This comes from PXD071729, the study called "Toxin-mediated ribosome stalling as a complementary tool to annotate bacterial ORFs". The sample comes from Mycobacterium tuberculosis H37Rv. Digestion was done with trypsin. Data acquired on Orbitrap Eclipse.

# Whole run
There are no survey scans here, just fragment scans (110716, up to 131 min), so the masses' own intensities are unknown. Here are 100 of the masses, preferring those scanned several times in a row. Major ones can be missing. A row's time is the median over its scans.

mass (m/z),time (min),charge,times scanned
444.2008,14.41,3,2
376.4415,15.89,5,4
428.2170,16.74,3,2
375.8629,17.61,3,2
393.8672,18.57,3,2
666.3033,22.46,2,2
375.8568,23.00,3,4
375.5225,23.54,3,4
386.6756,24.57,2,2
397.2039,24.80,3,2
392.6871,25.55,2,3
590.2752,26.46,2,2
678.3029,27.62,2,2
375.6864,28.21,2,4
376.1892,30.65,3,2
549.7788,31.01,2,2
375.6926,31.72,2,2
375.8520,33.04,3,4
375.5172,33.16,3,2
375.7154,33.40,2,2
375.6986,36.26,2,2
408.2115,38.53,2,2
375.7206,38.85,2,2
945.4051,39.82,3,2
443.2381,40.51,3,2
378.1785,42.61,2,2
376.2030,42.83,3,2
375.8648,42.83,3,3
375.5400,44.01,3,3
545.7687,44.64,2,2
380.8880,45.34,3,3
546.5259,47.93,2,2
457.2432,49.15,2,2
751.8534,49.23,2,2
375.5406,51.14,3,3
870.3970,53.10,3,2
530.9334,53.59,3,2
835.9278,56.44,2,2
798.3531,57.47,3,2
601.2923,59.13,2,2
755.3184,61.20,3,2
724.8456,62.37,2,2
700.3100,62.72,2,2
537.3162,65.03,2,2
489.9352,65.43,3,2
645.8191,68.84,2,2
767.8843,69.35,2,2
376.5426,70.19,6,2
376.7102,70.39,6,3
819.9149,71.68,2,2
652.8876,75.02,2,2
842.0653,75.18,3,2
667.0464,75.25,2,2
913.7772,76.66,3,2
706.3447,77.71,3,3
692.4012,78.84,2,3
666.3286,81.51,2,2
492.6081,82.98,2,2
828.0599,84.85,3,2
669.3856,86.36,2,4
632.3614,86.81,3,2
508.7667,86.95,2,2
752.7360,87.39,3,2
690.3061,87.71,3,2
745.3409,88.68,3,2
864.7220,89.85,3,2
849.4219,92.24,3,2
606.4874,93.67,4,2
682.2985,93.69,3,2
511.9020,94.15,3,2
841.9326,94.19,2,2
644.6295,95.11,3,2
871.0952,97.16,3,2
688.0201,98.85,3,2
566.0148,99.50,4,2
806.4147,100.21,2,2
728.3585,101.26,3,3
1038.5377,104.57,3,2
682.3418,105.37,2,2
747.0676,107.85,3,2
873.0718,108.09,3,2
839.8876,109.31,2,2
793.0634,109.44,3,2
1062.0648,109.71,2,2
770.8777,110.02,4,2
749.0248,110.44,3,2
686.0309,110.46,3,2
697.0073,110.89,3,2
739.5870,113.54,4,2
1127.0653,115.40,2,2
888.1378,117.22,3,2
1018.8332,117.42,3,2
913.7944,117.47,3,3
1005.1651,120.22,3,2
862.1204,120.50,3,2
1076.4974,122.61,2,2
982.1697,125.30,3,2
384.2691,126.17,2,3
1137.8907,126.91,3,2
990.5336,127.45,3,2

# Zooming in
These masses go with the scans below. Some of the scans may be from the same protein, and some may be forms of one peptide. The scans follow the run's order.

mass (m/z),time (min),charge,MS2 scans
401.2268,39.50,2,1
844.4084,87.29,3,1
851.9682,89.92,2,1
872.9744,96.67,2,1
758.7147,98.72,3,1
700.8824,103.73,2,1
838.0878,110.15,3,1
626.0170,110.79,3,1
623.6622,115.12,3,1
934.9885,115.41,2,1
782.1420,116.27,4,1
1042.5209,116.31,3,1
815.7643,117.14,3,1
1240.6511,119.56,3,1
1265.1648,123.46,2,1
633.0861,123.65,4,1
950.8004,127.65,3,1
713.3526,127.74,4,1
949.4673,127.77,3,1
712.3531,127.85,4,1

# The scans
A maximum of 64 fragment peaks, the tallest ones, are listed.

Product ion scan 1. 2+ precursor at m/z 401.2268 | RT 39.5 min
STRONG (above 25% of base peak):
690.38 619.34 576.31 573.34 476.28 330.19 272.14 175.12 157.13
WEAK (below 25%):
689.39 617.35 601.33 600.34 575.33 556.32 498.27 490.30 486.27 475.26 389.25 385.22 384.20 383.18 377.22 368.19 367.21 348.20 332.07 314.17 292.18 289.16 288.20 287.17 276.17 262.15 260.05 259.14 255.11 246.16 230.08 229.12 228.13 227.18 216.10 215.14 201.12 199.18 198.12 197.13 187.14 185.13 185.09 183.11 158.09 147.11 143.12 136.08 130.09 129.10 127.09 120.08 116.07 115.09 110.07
Assignment: IDPSLTR 0.98
Source protein: Dihydrofolate synthase/folylpolyglutamate synthase (folC, I6Y0R5)
Marked peaks: {"y1": 175.12, "y5": 573.34, "y4": 476.28, "y5^2": 287.17, "y1-17": 158.09, "a2": 201.12, "y2-17": 259.14, "y3": 389.25, "y2": 276.17, "b2": 229.12, "y5-17": 556.32}

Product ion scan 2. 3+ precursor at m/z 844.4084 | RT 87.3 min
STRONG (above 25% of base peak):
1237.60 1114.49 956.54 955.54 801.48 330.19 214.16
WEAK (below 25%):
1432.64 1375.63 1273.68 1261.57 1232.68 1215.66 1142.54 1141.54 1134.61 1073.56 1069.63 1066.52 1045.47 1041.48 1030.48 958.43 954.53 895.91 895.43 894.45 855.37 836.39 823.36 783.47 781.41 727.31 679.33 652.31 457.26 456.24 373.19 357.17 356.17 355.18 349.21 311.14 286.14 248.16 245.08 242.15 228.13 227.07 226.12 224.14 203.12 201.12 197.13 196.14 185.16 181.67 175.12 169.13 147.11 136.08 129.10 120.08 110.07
Assignment: QLMVGNVGVGSDHPVSVQSMC(cam)TTK 0.90
Source protein: 4-hydroxy-3-methylbut-2-en-1-yl diphosphate synthase (flavodoxin) (ispG, P9WKG3)
Marked peaks: {"y11": 1237.60, "a2": 214.16, "y1-18": 129.10, "b2": 242.15, "b3-17": 356.17, "b2-18": 224.14, "H immonium": 110.07, "b3": 373.19, "y6": 727.31, "y9": 1041.48, "y7": 855.37, "y20^2": 1030.48, "y3": 349.21, "y2": 248.16, "b22^2": 1142.54, "y1": 147.11, "b3-18": 355.18, "y17^2": 895.43, "b18-17^2": 894.45, "b8-18": 781.41}

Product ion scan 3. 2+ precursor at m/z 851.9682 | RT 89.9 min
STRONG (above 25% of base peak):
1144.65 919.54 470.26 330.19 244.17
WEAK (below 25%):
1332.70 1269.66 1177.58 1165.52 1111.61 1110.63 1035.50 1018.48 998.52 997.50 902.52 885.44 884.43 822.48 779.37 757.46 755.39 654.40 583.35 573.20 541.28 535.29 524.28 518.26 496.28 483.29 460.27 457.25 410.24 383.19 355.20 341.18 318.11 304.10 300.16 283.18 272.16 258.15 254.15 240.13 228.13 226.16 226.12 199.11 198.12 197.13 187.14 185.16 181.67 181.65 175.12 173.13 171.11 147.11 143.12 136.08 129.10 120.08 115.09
Assignment: TVGLGMPQPPAPTLAPR 0.90
Source protein: 4-hydroxy-3-methylbut-2-en-1-yl diphosphate synthase (flavodoxin) (ispG, P9WKG3)
Marked peaks: {"y11": 1144.65, "y9": 919.54, "y9^2": 460.27, "y13": 1332.70, "b3": 258.15, "y1": 175.12, "y8": 822.48, "b5-18": 410.24, "a2": 173.13, "internal GLG": 228.13, "y6": 654.40, "b6-18": 541.28, "b3-18": 240.13}

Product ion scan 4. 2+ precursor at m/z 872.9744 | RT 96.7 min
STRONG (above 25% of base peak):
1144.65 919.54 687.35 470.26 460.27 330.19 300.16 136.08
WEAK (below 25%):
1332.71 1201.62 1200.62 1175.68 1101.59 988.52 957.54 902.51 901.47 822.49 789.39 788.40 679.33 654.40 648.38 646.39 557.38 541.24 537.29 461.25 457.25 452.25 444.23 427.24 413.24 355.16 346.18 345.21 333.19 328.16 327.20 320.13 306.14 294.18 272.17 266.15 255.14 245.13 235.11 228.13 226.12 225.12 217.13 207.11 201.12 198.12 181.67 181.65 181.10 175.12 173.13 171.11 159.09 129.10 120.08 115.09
Relative to scan 3, the neutral mass is about 42.01 Da heavier. The peaks in common include scan 3's y1, y6, y8, y9, y9^2, y11 and y13. Shifted by that mass: scan 3's b3 to 300.16.
Assignment: (ac)-TVGLGMPQPPAPTLAPR 0.99
Source protein: 4-hydroxy-3-methylbut-2-en-1-yl diphosphate synthase (flavodoxin) (ispG, P9WKG3)
Marked peaks: {"y11": 1144.65, "y9": 919.54, "b3": 300.16, "y9^2": 460.27, "b5": 470.26, "b4": 413.24, "b2-18": 225.12, "internal PQ": 226.12, "y13": 1332.71, "y1": 175.12, "y2": 272.17, "y6": 654.40, "y9-17": 902.51, "y8": 822.49, "internal VGLG": 327.20, "internal PPA": 266.15, "internal GLG": 228.13, "internal PQ-28": 198.12, "y2-17": 255.14, "internal GL": 171.11, "b5-18": 452.25}

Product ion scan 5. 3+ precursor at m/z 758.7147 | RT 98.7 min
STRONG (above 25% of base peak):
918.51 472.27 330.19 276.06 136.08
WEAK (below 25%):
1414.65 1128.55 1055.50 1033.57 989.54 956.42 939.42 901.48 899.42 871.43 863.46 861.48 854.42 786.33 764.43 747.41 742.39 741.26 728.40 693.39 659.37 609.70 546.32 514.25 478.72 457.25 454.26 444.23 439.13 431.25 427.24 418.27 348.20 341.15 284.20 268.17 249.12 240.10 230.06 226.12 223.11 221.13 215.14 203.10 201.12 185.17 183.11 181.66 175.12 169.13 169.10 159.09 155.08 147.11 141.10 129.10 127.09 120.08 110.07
Assignment: C(cam)DYPLHLGVTEAGPAFQGTIK 0.99
Source protein: 4-hydroxy-3-methylbut-2-en-1-yl diphosphate synthase (flavodoxin) (ispG, P9WKG3)
Marked peaks: {"y9": 918.51, "Y immonium": 136.08, "b2": 276.06, "y8": 861.48, "y6": 693.39, "y8^2": 431.25, "F immonium": 120.08, "y7": 764.43, "y1-18": 129.10, "y10": 989.54, "y5": 546.32, "H immonium": 110.07, "b3": 439.13, "b9": 1055.50, "internal AGP": 226.12, "internal GP-28": 127.09, "internal GP": 155.08, "b6": 786.33, "b7": 899.42, "b8": 956.42, "y4-17^2": 201.12, "y4": 418.27, "y9-17": 901.48, "y7-17": 747.41, "internal PA-28": 141.10, "b8^2": 478.72, "internal TI": 215.14, "internal PA": 169.10, "internal PLH": 348.20, "y1": 147.11}

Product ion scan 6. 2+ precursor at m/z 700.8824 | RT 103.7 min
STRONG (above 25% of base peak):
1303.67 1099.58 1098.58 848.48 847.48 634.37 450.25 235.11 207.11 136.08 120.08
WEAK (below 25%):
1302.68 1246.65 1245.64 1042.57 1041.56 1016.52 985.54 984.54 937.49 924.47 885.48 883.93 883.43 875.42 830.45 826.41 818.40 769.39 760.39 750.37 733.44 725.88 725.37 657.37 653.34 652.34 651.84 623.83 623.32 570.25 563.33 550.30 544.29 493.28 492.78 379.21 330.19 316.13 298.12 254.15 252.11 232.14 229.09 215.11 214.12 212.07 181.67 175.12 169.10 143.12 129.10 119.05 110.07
Assignment: ISALMDLLGSPQR 0.90
Source protein: Dihydrofolate synthase/folylpolyglutamate synthase (folC, I6Y0R5)
Marked peaks: {"b11": 1098.58, "y1": 175.12, "y9": 1016.52, "y5": 544.29, "y8": 885.48, "b3-18": 254.15, "y6": 657.37}
Looks chimeric with: YAVNNSFGFGGHNVALAFGR/3 at m/z 700.01, with y2 232.14, b2 235.11, y3 379.21, y4 450.25, y5 563.33, y6 634.37, y7 733.44, y8 847.48, y9 984.54, y10 1041.56, y13 1302.68

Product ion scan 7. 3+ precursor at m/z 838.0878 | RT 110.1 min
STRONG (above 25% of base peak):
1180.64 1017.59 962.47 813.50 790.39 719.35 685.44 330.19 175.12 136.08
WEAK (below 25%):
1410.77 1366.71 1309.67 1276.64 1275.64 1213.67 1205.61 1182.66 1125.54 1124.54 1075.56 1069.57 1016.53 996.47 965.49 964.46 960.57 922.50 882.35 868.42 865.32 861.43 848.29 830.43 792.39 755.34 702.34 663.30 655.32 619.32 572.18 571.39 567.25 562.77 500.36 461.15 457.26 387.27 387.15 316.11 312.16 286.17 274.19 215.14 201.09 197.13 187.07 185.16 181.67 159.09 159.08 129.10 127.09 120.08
Assignment: THDVNSTLQQIAELTAAGC(cam)DIVR 0.99
Source protein: 4-hydroxy-3-methylbut-2-en-1-yl diphosphate synthase (flavodoxin) (ispG, P9WKG3)
Marked peaks: {"y6": 719.35, "y7": 790.39, "y1": 175.12, "y9": 962.47, "y8": 861.43, "y3": 387.27, "y2": 274.19, "y12 isotope": 1276.64, "b10 isotope": 1125.54, "y10": 1075.56, "b8": 868.42, "b10": 1124.54, "b11^2": 619.32, "y12": 1275.64, "b7": 755.34, "b10^2": 562.77, "b9": 996.47, "b5": 567.25}

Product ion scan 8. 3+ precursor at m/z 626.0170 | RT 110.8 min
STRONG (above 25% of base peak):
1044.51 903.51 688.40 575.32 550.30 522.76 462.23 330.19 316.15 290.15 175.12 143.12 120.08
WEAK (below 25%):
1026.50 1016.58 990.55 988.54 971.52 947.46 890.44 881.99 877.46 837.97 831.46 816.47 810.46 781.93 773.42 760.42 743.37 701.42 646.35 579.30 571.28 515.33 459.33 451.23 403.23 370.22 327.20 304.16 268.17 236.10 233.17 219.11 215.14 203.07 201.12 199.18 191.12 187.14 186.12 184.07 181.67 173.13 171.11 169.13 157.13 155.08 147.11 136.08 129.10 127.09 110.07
Assignment: no reliable match

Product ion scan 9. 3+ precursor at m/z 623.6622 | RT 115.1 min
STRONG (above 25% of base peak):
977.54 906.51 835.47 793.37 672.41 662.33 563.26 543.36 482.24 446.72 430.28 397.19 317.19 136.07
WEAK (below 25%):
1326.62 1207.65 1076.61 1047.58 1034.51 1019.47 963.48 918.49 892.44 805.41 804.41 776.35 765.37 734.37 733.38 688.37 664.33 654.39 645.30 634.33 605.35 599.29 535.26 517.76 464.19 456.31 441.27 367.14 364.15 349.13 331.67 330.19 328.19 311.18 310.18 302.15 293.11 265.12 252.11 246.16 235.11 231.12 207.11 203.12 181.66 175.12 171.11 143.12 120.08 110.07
Assignment: HNDPVVMVAAYELLAAR 0.99
Source protein: 4-hydroxy-3-methylbut-2-en-1-yl diphosphate synthase (flavodoxin) (ispG, P9WKG3)
Marked peaks: {"b6": 662.33, "b7": 793.37, "y7": 835.47, "y8": 906.51, "y9": 977.54, "y6": 672.41, "y5": 543.36, "b8^2": 446.72, "b5": 563.26, "y3": 317.19, "b9^2": 482.24, "b7^2": 397.19, "y4": 430.28, "Y immonium": 136.07, "b8": 892.44, "b10": 1034.51, "y10": 1076.61, "y1": 175.12, "b9": 963.48, "b3": 367.14, "b6^2": 331.67, "b10^2": 517.76, "internal YE": 293.11, "y2": 246.16, "b2": 252.11, "internal AY-28": 207.11, "y11": 1207.65, "internal VM-28": 203.12, "a6": 634.33, "internal VM": 231.12, "internal VA": 171.11, "a7": 765.37, "b4": 464.19, "b12": 1326.62, "internal AY": 235.11, "b7-17": 776.35, "internal YE-28": 265.12, "b3-18": 349.13, "internal MVA": 302.15, "a5": 535.26, "internal AYE": 364.15, "H immonium": 110.07, "y6-18": 654.39, "internal VA-28": 143.12, "b6-17": 645.30, "b11^2": 599.29}

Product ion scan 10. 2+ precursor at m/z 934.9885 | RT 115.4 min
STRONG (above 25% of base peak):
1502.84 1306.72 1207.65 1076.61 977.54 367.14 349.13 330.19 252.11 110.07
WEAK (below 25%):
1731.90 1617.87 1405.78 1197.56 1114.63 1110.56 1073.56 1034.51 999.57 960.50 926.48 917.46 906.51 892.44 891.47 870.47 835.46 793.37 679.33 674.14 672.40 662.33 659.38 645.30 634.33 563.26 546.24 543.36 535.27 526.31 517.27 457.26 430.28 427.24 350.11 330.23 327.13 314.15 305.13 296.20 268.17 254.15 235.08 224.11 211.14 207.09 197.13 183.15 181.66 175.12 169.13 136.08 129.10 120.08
The same neutral mass as scan 9, at another charge and at about the same time. Shared peaks include that scan's y4, y5, y6, y7, y8, y9, y10 and y11.
Assignment: HNDPVVMVAAYELLAAR 0.99
Source protein: 4-hydroxy-3-methylbut-2-en-1-yl diphosphate synthase (flavodoxin) (ispG, P9WKG3)
Marked peaks: {"b3": 367.14, "y14": 1502.84, "b2": 252.11, "y11": 1207.65, "H immonium": 110.07, "b3-18": 349.13, "y9": 977.54, "y12": 1306.72, "y10": 1076.61, "b2-17": 235.08, "y1": 175.12, "y15": 1617.87, "y8": 906.51, "b3-17": 350.11, "b6": 662.33, "y7": 835.46, "b5": 563.26, "y5": 543.36, "b7": 793.37, "internal PV": 197.13, "precursor-17^2": 926.48, "internal PV-28": 169.13, "b8": 892.44, "internal PVVM": 427.24, "y13": 1405.78, "internal PVV": 296.20, "Y immonium": 136.08, "b5-17": 546.24, "y16": 1731.90, "b6-17": 645.30, "a6": 634.33, "y9-17": 960.50, "a2": 224.11, "internal NDP": 327.13, "b10": 1034.51, "y4": 430.28, "b11": 1197.56, "internal PVVMV": 526.31, "y6": 672.40}

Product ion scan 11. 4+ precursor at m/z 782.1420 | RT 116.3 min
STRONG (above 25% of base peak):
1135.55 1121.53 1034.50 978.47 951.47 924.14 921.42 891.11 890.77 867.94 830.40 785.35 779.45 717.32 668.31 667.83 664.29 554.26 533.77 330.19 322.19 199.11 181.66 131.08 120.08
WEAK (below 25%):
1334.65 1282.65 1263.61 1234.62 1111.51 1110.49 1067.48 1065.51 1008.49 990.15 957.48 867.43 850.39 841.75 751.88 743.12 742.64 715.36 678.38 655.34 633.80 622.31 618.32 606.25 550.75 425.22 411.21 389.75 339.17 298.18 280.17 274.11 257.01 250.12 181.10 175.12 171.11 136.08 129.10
Assignment: SAPTVFIDAAHNPAGASALAQTLAHEFDFR 0.90
Source protein: Dihydrofolate synthase/folylpolyglutamate synthase (folC, I6Y0R5)
Marked peaks: {"y18^2": 951.47, "y2": 322.19, "F immonium": 120.08, "y15-17^2": 830.40, "y7": 921.42, "y16^2 isotope": 867.94, "y11^2": 667.83, "y25^3": 890.77, "y8": 1034.50, "a2": 131.08, "y9": 1135.55, "y19^2": 1008.49, "internal PTV": 298.18, "y16^2": 867.43, "y10": 1263.61, "y11": 1334.65, "y12-18^2": 715.36, "internal PTV-18": 280.17, "y1": 175.12, "b4-18": 339.17, "y27^3": 957.48, "y24^3": 841.75, "b16-18^2": 751.88, "y6": 850.39}

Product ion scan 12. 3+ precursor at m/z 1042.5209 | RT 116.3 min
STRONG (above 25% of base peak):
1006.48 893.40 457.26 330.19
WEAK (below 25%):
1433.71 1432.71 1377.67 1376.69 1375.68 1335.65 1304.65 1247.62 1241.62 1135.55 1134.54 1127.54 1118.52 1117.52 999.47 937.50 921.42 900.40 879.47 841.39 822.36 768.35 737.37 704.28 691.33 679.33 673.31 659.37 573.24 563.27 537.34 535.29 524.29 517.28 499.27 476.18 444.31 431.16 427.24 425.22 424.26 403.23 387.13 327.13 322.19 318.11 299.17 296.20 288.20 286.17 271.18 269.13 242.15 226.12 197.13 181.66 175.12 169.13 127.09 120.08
Assignment: AMDASPMPVVGAINGPAIGAGLQLAMQC(cam)DLR selected as M+1 0.90
Source protein: Probable enoyl-CoA hydratase EchA6 (echA6, P9WNP1)
Marked peaks: {"y7": 893.40, "y8": 1006.48, "y6": 822.36, "y13 isotope": 1433.71, "y9 isotope": 1135.55, "y13": 1432.71, "y2": 288.20, "y9": 1134.54, "y11": 1304.65, "y5": 691.33, "y12-18^2": 679.33, "y1": 175.12, "y4": 563.27, "b3": 318.11, "b5": 476.18, "b7": 704.28, "internal PV": 197.13, "internal MPVV": 427.24, "internal PVVGA": 424.26, "y10": 1247.62, "b10": 999.47, "internal LQ": 242.15, "b9": 900.40, "y12": 1375.68, "y9-17 isotope": 1118.52, "internal PMPV": 425.22, "internal GPA": 226.12, "y2-17": 271.18, "y9-17": 1117.52, "y5-18": 673.31, "y3": 403.23, "internal PVVGAI": 537.34, "internal PV-28": 169.13, "internal AIN": 299.17, "b6": 573.24, "b12": 1127.54, "internal PVV": 296.20, "internal NGP": 269.13}

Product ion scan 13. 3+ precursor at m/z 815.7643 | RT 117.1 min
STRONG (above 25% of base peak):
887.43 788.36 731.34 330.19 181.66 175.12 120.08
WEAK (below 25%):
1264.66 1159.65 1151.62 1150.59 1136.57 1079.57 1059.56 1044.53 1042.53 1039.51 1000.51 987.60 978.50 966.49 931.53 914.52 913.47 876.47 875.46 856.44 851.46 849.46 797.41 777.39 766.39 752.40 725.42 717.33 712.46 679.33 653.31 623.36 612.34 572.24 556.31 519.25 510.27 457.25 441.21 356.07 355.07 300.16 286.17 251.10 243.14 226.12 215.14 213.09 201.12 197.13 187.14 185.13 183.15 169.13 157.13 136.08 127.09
Assignment: TLAATTALMLTGDALLVGPDSDAAR selected as M+1 0.90
Source protein: Possible transcriptional regulatory protein (Probably TetR-family) (Rv3058c, P95100)
Marked peaks: {"y8": 788.36, "y9": 887.43, "y7": 731.34, "y1": 175.12, "a2": 187.14, "y10": 1000.51, "b2": 215.14, "y5": 519.25, "b2-18": 197.13, "b3": 286.17, "y21^2": 1044.53, "y16-17^2": 777.39, "b8-18": 725.42, "b7-18": 612.34}

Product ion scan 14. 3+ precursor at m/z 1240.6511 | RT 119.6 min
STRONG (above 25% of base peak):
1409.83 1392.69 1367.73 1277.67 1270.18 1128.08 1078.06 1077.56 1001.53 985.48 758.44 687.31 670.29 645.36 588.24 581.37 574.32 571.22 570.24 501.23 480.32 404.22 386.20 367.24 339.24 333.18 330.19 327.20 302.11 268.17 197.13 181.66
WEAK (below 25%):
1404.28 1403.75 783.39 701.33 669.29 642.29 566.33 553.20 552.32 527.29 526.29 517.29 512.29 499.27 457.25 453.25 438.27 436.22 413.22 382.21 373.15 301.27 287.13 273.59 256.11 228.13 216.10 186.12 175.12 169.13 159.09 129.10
Assignment: WDATNVINAPVAVITPISIDHVDYLGADIAGIAGEK selected as M+1 0.90
Source protein: Dihydrofolate synthase/folylpolyglutamate synthase (folC, I6Y0R5)
Marked peaks: {"internal PVAV": 367.24, "y4": 404.22, "y21^2 isotope": 1078.06, "b6-17": 670.29, "internal APV": 268.17, "b6": 687.31, "y6": 574.32, "y27^2": 1367.73, "y11": 1001.53, "y8": 758.44, "y7": 645.36, "internal PVAVI": 480.32, "y22^2": 1128.08, "y14": 1392.69, "y13": 1277.67, "b9": 985.48, "b2": 302.11, "y4-18": 386.20, "y21^2": 1077.56, "internal PV": 197.13, "internal NVI": 327.20, "b5": 588.24, "internal PVAVIT": 581.37, "y3": 333.18, "b5-18": 570.24, "b5-17": 571.22, "W immonium": 159.09, "internal PV-28": 169.13, "internal TN": 216.10, "b3": 373.15, "b6-18": 669.29, "internal ATN": 287.13, "internal PISID isotope": 527.29, "internal IN": 228.13, "y5": 517.29, "internal NAPV": 382.21, "internal PISID": 526.29, "y1-18": 129.10}

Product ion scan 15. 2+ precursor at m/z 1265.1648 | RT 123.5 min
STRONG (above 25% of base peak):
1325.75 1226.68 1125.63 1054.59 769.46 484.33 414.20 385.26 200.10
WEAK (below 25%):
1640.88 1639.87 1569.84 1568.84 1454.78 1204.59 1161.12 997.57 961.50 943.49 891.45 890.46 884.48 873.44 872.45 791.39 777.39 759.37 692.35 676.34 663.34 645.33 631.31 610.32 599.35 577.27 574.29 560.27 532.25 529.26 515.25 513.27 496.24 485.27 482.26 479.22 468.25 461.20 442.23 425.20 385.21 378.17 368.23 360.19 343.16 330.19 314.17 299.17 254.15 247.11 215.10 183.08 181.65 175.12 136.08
Assignment: AQVDVYTLANEVTAGLDGLDVPLR 0.99
Source protein: 4-hydroxy-3-methylbut-2-en-1-yl diphosphate synthase (flavodoxin) (ispG, P9WKG3)
Marked peaks: {"y4": 484.33, "y7": 769.46, "y3": 385.26, "y12": 1226.68, "y10": 1054.59, "b2": 200.10, "b4": 414.20, "y11": 1125.63, "y13": 1325.75, "y8": 884.48, "y16 isotope": 1640.88, "b5": 513.27, "y5": 599.35, "y15 isotope": 1569.84, "y1": 175.12, "y16": 1639.87, "y15": 1568.84, "b3": 299.17, "internal QVD": 343.16, "internal VDV": 314.17, "y3-17": 368.23, "b2-17": 183.08, "y14": 1454.78, "b7": 777.39, "y9": 997.57, "b7-18": 759.37, "b6": 676.34, "b8": 890.46, "internal VD": 215.10, "b11": 1204.59, "b8-18": 872.45, "b8-17": 873.44, "b5-17": 496.24, "internal GLDV": 385.21, "internal DVYT": 479.22, "internal DVY": 378.17, "b9-18": 943.49, "Y immonium": 136.08, "b9": 961.50, "internal QVDV": 442.23}

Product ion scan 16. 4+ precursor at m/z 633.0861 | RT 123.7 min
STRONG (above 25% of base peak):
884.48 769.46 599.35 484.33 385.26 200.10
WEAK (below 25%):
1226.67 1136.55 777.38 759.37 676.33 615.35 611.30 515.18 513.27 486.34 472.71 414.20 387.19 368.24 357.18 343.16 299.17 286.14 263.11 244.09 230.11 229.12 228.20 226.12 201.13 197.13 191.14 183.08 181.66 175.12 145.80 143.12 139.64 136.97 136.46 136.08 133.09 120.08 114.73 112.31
Same neutral mass as scan 15, in a different charge state and at about the same time. Shared peaks include that scan's b7, y1, y3, y4, y5, y7, y8 and y12.
Assignment: AQVDVYTLANEVTAGLDGLDVPLR 0.99
Source protein: 4-hydroxy-3-methylbut-2-en-1-yl diphosphate synthase (flavodoxin) (ispG, P9WKG3)
Marked peaks: {"y5": 599.35, "y3": 385.26, "y4": 484.33, "y7": 769.46, "y8": 884.48, "b2": 200.10, "b7": 777.38, "b7-18": 759.37, "b5": 513.27, "y12": 1226.67, "internal QVD": 343.16, "Y immonium": 136.08, "b3": 299.17, "y1": 175.12, "y3-17": 368.24, "internal GLD": 286.14, "internal EV": 229.12, "b6": 676.33, "b2-17": 183.08, "internal VT": 201.13, "b4": 414.20, "internal AGLD": 357.18, "internal TAG": 230.11, "internal VP": 197.13, "internal NE": 244.09}

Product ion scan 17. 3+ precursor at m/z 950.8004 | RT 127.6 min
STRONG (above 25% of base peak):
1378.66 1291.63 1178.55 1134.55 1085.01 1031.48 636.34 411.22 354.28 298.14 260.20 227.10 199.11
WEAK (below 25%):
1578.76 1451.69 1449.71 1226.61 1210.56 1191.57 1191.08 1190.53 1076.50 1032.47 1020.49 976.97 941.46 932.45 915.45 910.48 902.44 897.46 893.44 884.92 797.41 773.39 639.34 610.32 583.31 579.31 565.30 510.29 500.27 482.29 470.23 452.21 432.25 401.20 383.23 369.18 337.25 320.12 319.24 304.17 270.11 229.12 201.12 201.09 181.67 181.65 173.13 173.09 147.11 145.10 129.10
Assignment: ATPEALVESALW(kyn)EASLFEEHGFGDIK 0.90
Source protein: 4-hydroxy-3-methylbut-2-en-1-yl diphosphate synthase (flavodoxin) (ispG, P9WKG3)
Marked peaks: {"internal PEA": 298.14, "internal PE": 227.10, "y10": 1178.55, "internal PEAL": 411.22, "y2": 260.20, "y11": 1291.63, "y12": 1378.66, "y20^2": 1134.55, "internal TP": 199.11, "y6": 636.34, "y9": 1031.48, "y19^2": 1085.01, "y7": 773.39, "y18^2": 1020.49, "y13": 1449.71, "internal PEALV": 510.29, "y8": 902.44, "y15^2": 884.92, "y16^2": 941.46, "y16-18^2": 932.45, "y1": 147.11, "b5": 470.23, "b6": 583.31, "internal PEALVE": 639.34, "b5-18": 452.21, "b6-18": 565.30, "y21^2": 1191.08, "a2": 145.10, "y14": 1578.76, "y19-17^2": 1076.50, "y22^2": 1226.61, "y24^3": 893.44, "y1-18": 129.10, "y17^2": 976.97, "b2": 173.09, "internal EA": 201.09, "internal LW(kyn)": 304.17, "internal ESAL": 401.20, "y4": 432.25, "internal SL-28": 173.13, "internal W(kyn)E": 320.12, "internal VE": 229.12, "y5": 579.31, "internal SL": 201.12}

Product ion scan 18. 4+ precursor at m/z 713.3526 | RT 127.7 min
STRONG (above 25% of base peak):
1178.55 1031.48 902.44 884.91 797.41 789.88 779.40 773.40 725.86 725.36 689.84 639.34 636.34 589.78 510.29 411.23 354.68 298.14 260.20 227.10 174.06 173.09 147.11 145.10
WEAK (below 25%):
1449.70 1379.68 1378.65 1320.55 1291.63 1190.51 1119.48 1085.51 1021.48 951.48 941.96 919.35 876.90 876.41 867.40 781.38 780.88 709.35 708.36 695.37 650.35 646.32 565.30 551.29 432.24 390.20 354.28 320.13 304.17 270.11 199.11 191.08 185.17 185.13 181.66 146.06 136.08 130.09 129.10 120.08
The same neutral mass as scan 17, at another charge and at about the same time. Recurring here: that scan's y7, y8, y9, y10, y11, y12, y13 and y15^2.
Assignment: ATPEALVESALW(kyn)EASLFEEHGFGDIK 0.90
Source protein: 4-hydroxy-3-methylbut-2-en-1-yl diphosphate synthase (flavodoxin) (ispG, P9WKG3)
Marked peaks: {"y2": 260.20, "internal PEA": 298.14, "y13^2 isotope": 725.86, "y14^2": 789.88, "y13^2": 725.36, "y10": 1178.55, "y12^2": 689.84, "internal PEAL": 411.23, "y9": 1031.48, "internal PE": 227.10, "internal PEALV": 510.29, "y15^2": 884.91, "y7": 773.40, "internal PEALVE": 639.34, "y1": 147.11, "y6": 636.34, "y10^2": 589.78, "a2": 145.10, "b2": 173.09, "y8": 902.44, "y14-18^2 isotope": 781.38, "internal LFE": 390.20, "y15-17^2": 876.41, "y12": 1378.65, "internal LW(kyn)": 304.17, "y11^2": 646.32, "internal TP": 199.11, "y11": 1291.63, "y14-18^2": 780.88, "y4": 432.24, "y1-18": 129.10, "internal W(kyn)E": 320.13, "y13": 1449.70, "y1-17": 130.09, "internal AL": 185.13, "b10-18": 951.48, "b6-18": 565.30, "F immonium": 120.08}

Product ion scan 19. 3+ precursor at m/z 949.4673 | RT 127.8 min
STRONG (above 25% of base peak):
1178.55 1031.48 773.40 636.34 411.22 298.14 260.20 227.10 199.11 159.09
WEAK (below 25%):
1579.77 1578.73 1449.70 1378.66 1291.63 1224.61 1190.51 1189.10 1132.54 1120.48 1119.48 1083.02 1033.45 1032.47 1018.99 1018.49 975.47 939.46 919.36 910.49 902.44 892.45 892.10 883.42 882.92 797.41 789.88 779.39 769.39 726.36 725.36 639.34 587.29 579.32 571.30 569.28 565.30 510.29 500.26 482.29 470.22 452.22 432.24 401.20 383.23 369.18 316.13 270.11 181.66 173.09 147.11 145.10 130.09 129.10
Relative to scan 17, the neutral mass is about 4.00 Da lighter. The peaks in common include that scan's y7, y8, y9, y10, y11, y12, y13 and y14. Moved by the same mass, divided by the ion's charge: that scan's y15^2 to 882.92, y16^2 to 939.46, y18^2 to 1018.49, y19^2 to 1083.02, y20^2 to 1132.54.
Assignment: ATPEALVESALWEASLFEEHGFGDIK 0.99
Source protein: 4-hydroxy-3-methylbut-2-en-1-yl diphosphate synthase (flavodoxin) (ispG, P9WKG3)
Marked peaks: {"internal PEA": 298.14, "internal PE": 227.10, "internal PEAL": 411.22, "y10": 1178.55, "y2": 260.20, "y6": 636.34, "internal TP": 199.11, "y7": 773.40, "W immonium": 159.09, "y9": 1031.48, "y12": 1378.66, "y8": 902.44, "internal PEALV": 510.29, "y13": 1449.70, "y15^2 isotope": 883.42, "y18^2 isotope": 1018.99, "y11": 1291.63, "y19^2": 1083.02, "y15^2": 882.92, "internal PEALVE": 639.34, "y20^2": 1132.54, "a2": 145.10, "y1": 147.11, "b6-18": 565.30, "internal ESAL": 401.20, "b2": 173.09, "y18^2": 1018.49, "b5-18": 452.22, "y4": 432.24, "internal WE": 316.13, "b5": 470.22, "y16^2": 939.46, "y14": 1578.73, "y22^2": 1224.61, "y13^2": 725.36, "y1-18": 129.10, "y14^2": 789.88, "y5": 579.32, "y1-17": 130.09, "y21^2": 1189.10}

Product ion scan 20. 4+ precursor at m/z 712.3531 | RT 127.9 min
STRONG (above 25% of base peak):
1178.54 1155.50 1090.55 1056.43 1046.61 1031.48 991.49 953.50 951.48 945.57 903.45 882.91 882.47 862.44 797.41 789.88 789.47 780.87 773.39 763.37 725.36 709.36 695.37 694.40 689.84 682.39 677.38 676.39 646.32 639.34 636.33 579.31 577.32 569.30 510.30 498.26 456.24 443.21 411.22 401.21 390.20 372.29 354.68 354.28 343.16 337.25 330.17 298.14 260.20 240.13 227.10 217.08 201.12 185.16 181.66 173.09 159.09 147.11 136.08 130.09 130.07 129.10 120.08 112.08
Same neutral mass as scan 19, at another charge and at about the same time. The peaks in common include scan 19's y5, y6, y7, y9, y10, y13^2, y14^2 and y15^2.
Assignment: ATPEALVESALWEASLFEEHGFGDIK 0.99
Source protein: 4-hydroxy-3-methylbut-2-en-1-yl diphosphate synthase (flavodoxin) (ispG, P9WKG3)
Marked peaks: {"W immonium": 159.09, "y2": 260.20, "y13^2": 725.36, "y10": 1178.54, "internal PEA": 298.14, "y15^2": 882.91, "y14^2": 789.88, "F immonium": 120.08, "internal PEAL": 411.22, "y9": 1031.48, "internal PEALVE": 639.34, "y6": 636.33, "y1": 147.11, "y1-18": 129.10, "b2": 173.09, "y7": 773.39, "internal LFE": 390.20, "y12^2": 689.84, "y1-17": 130.09, "y8-17^2": 443.21, "y14-18^2": 780.87, "b10-18": 951.48, "internal ESAL": 401.21, "y5": 579.31, "y11^2": 646.32}

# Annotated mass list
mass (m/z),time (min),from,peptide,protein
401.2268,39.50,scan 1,IDPSLTR,folC
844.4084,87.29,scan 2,QLMVGNVGVGSDHPVSVQSMC(cam)TTK,ispG
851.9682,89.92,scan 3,TVGLGMPQPPAPTLAPR,ispG
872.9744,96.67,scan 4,(ac)-TVGLGMPQPPAPTLAPR,ispG
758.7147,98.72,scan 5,C(cam)DYPLHLGVTEAGPAFQGTIK,ispG
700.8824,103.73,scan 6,ISALMDLLGSPQR,folC
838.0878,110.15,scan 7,THDVNSTLQQIAELTAAGC(cam)DIVR,ispG
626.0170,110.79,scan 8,unassigned,-
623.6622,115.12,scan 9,HNDPVVMVAAYELLAAR,ispG
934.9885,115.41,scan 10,HNDPVVMVAAYELLAAR,ispG
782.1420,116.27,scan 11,SAPTVFIDAAHNPAGASALAQTLAHEFDFR,folC
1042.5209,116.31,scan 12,AMDASPMPVVGAINGPAIGAGLQLAMQC(cam)DLR selected as M+1,echA6
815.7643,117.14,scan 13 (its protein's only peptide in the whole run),TLAATTALMLTGDALLVGPDSDAAR selected as M+1,Possible transcriptional regulatory protein (Probably TetR-family) (P95100) (rests on one peptide)
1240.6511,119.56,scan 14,WDATNVINAPVAVITPISIDHVDYLGADIAGIAGEK selected as M+1,folC
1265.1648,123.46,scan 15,AQVDVYTLANEVTAGLDGLDVPLR,ispG
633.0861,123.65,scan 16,AQVDVYTLANEVTAGLDGLDVPLR,ispG
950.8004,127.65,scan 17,ATPEALVESALW(kyn)EASLFEEHGFGDIK,ispG
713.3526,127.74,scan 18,ATPEALVESALW(kyn)EASLFEEHGFGDIK,ispG
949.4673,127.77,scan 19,ATPEALVESALWEASLFEEHGFGDIK,ispG
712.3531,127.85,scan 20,ATPEALVESALWEASLFEEHGFGDIK,ispG

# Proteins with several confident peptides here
- Scans 1, 6, 11 and 14: 4 peptides of Dihydrofolate synthase/folylpolyglutamate synthase (folC, I6Y0R5). These scans cover residues 43-62, 181-216 and 344-373 of its 487 residues.
- Scans 2, 3, 4, 5, 7, 9, 10, 15, 16, 17, 18, 19 and 20: 7 peptides of 4-hydroxy-3-methylbut-2-en-1-yl diphosphate synthase (flavodoxin) (ispG, P9WKG3). These scans cover residues 2-18, 23-69, 162-187, 192-229 and 286-309 of its 387 residues.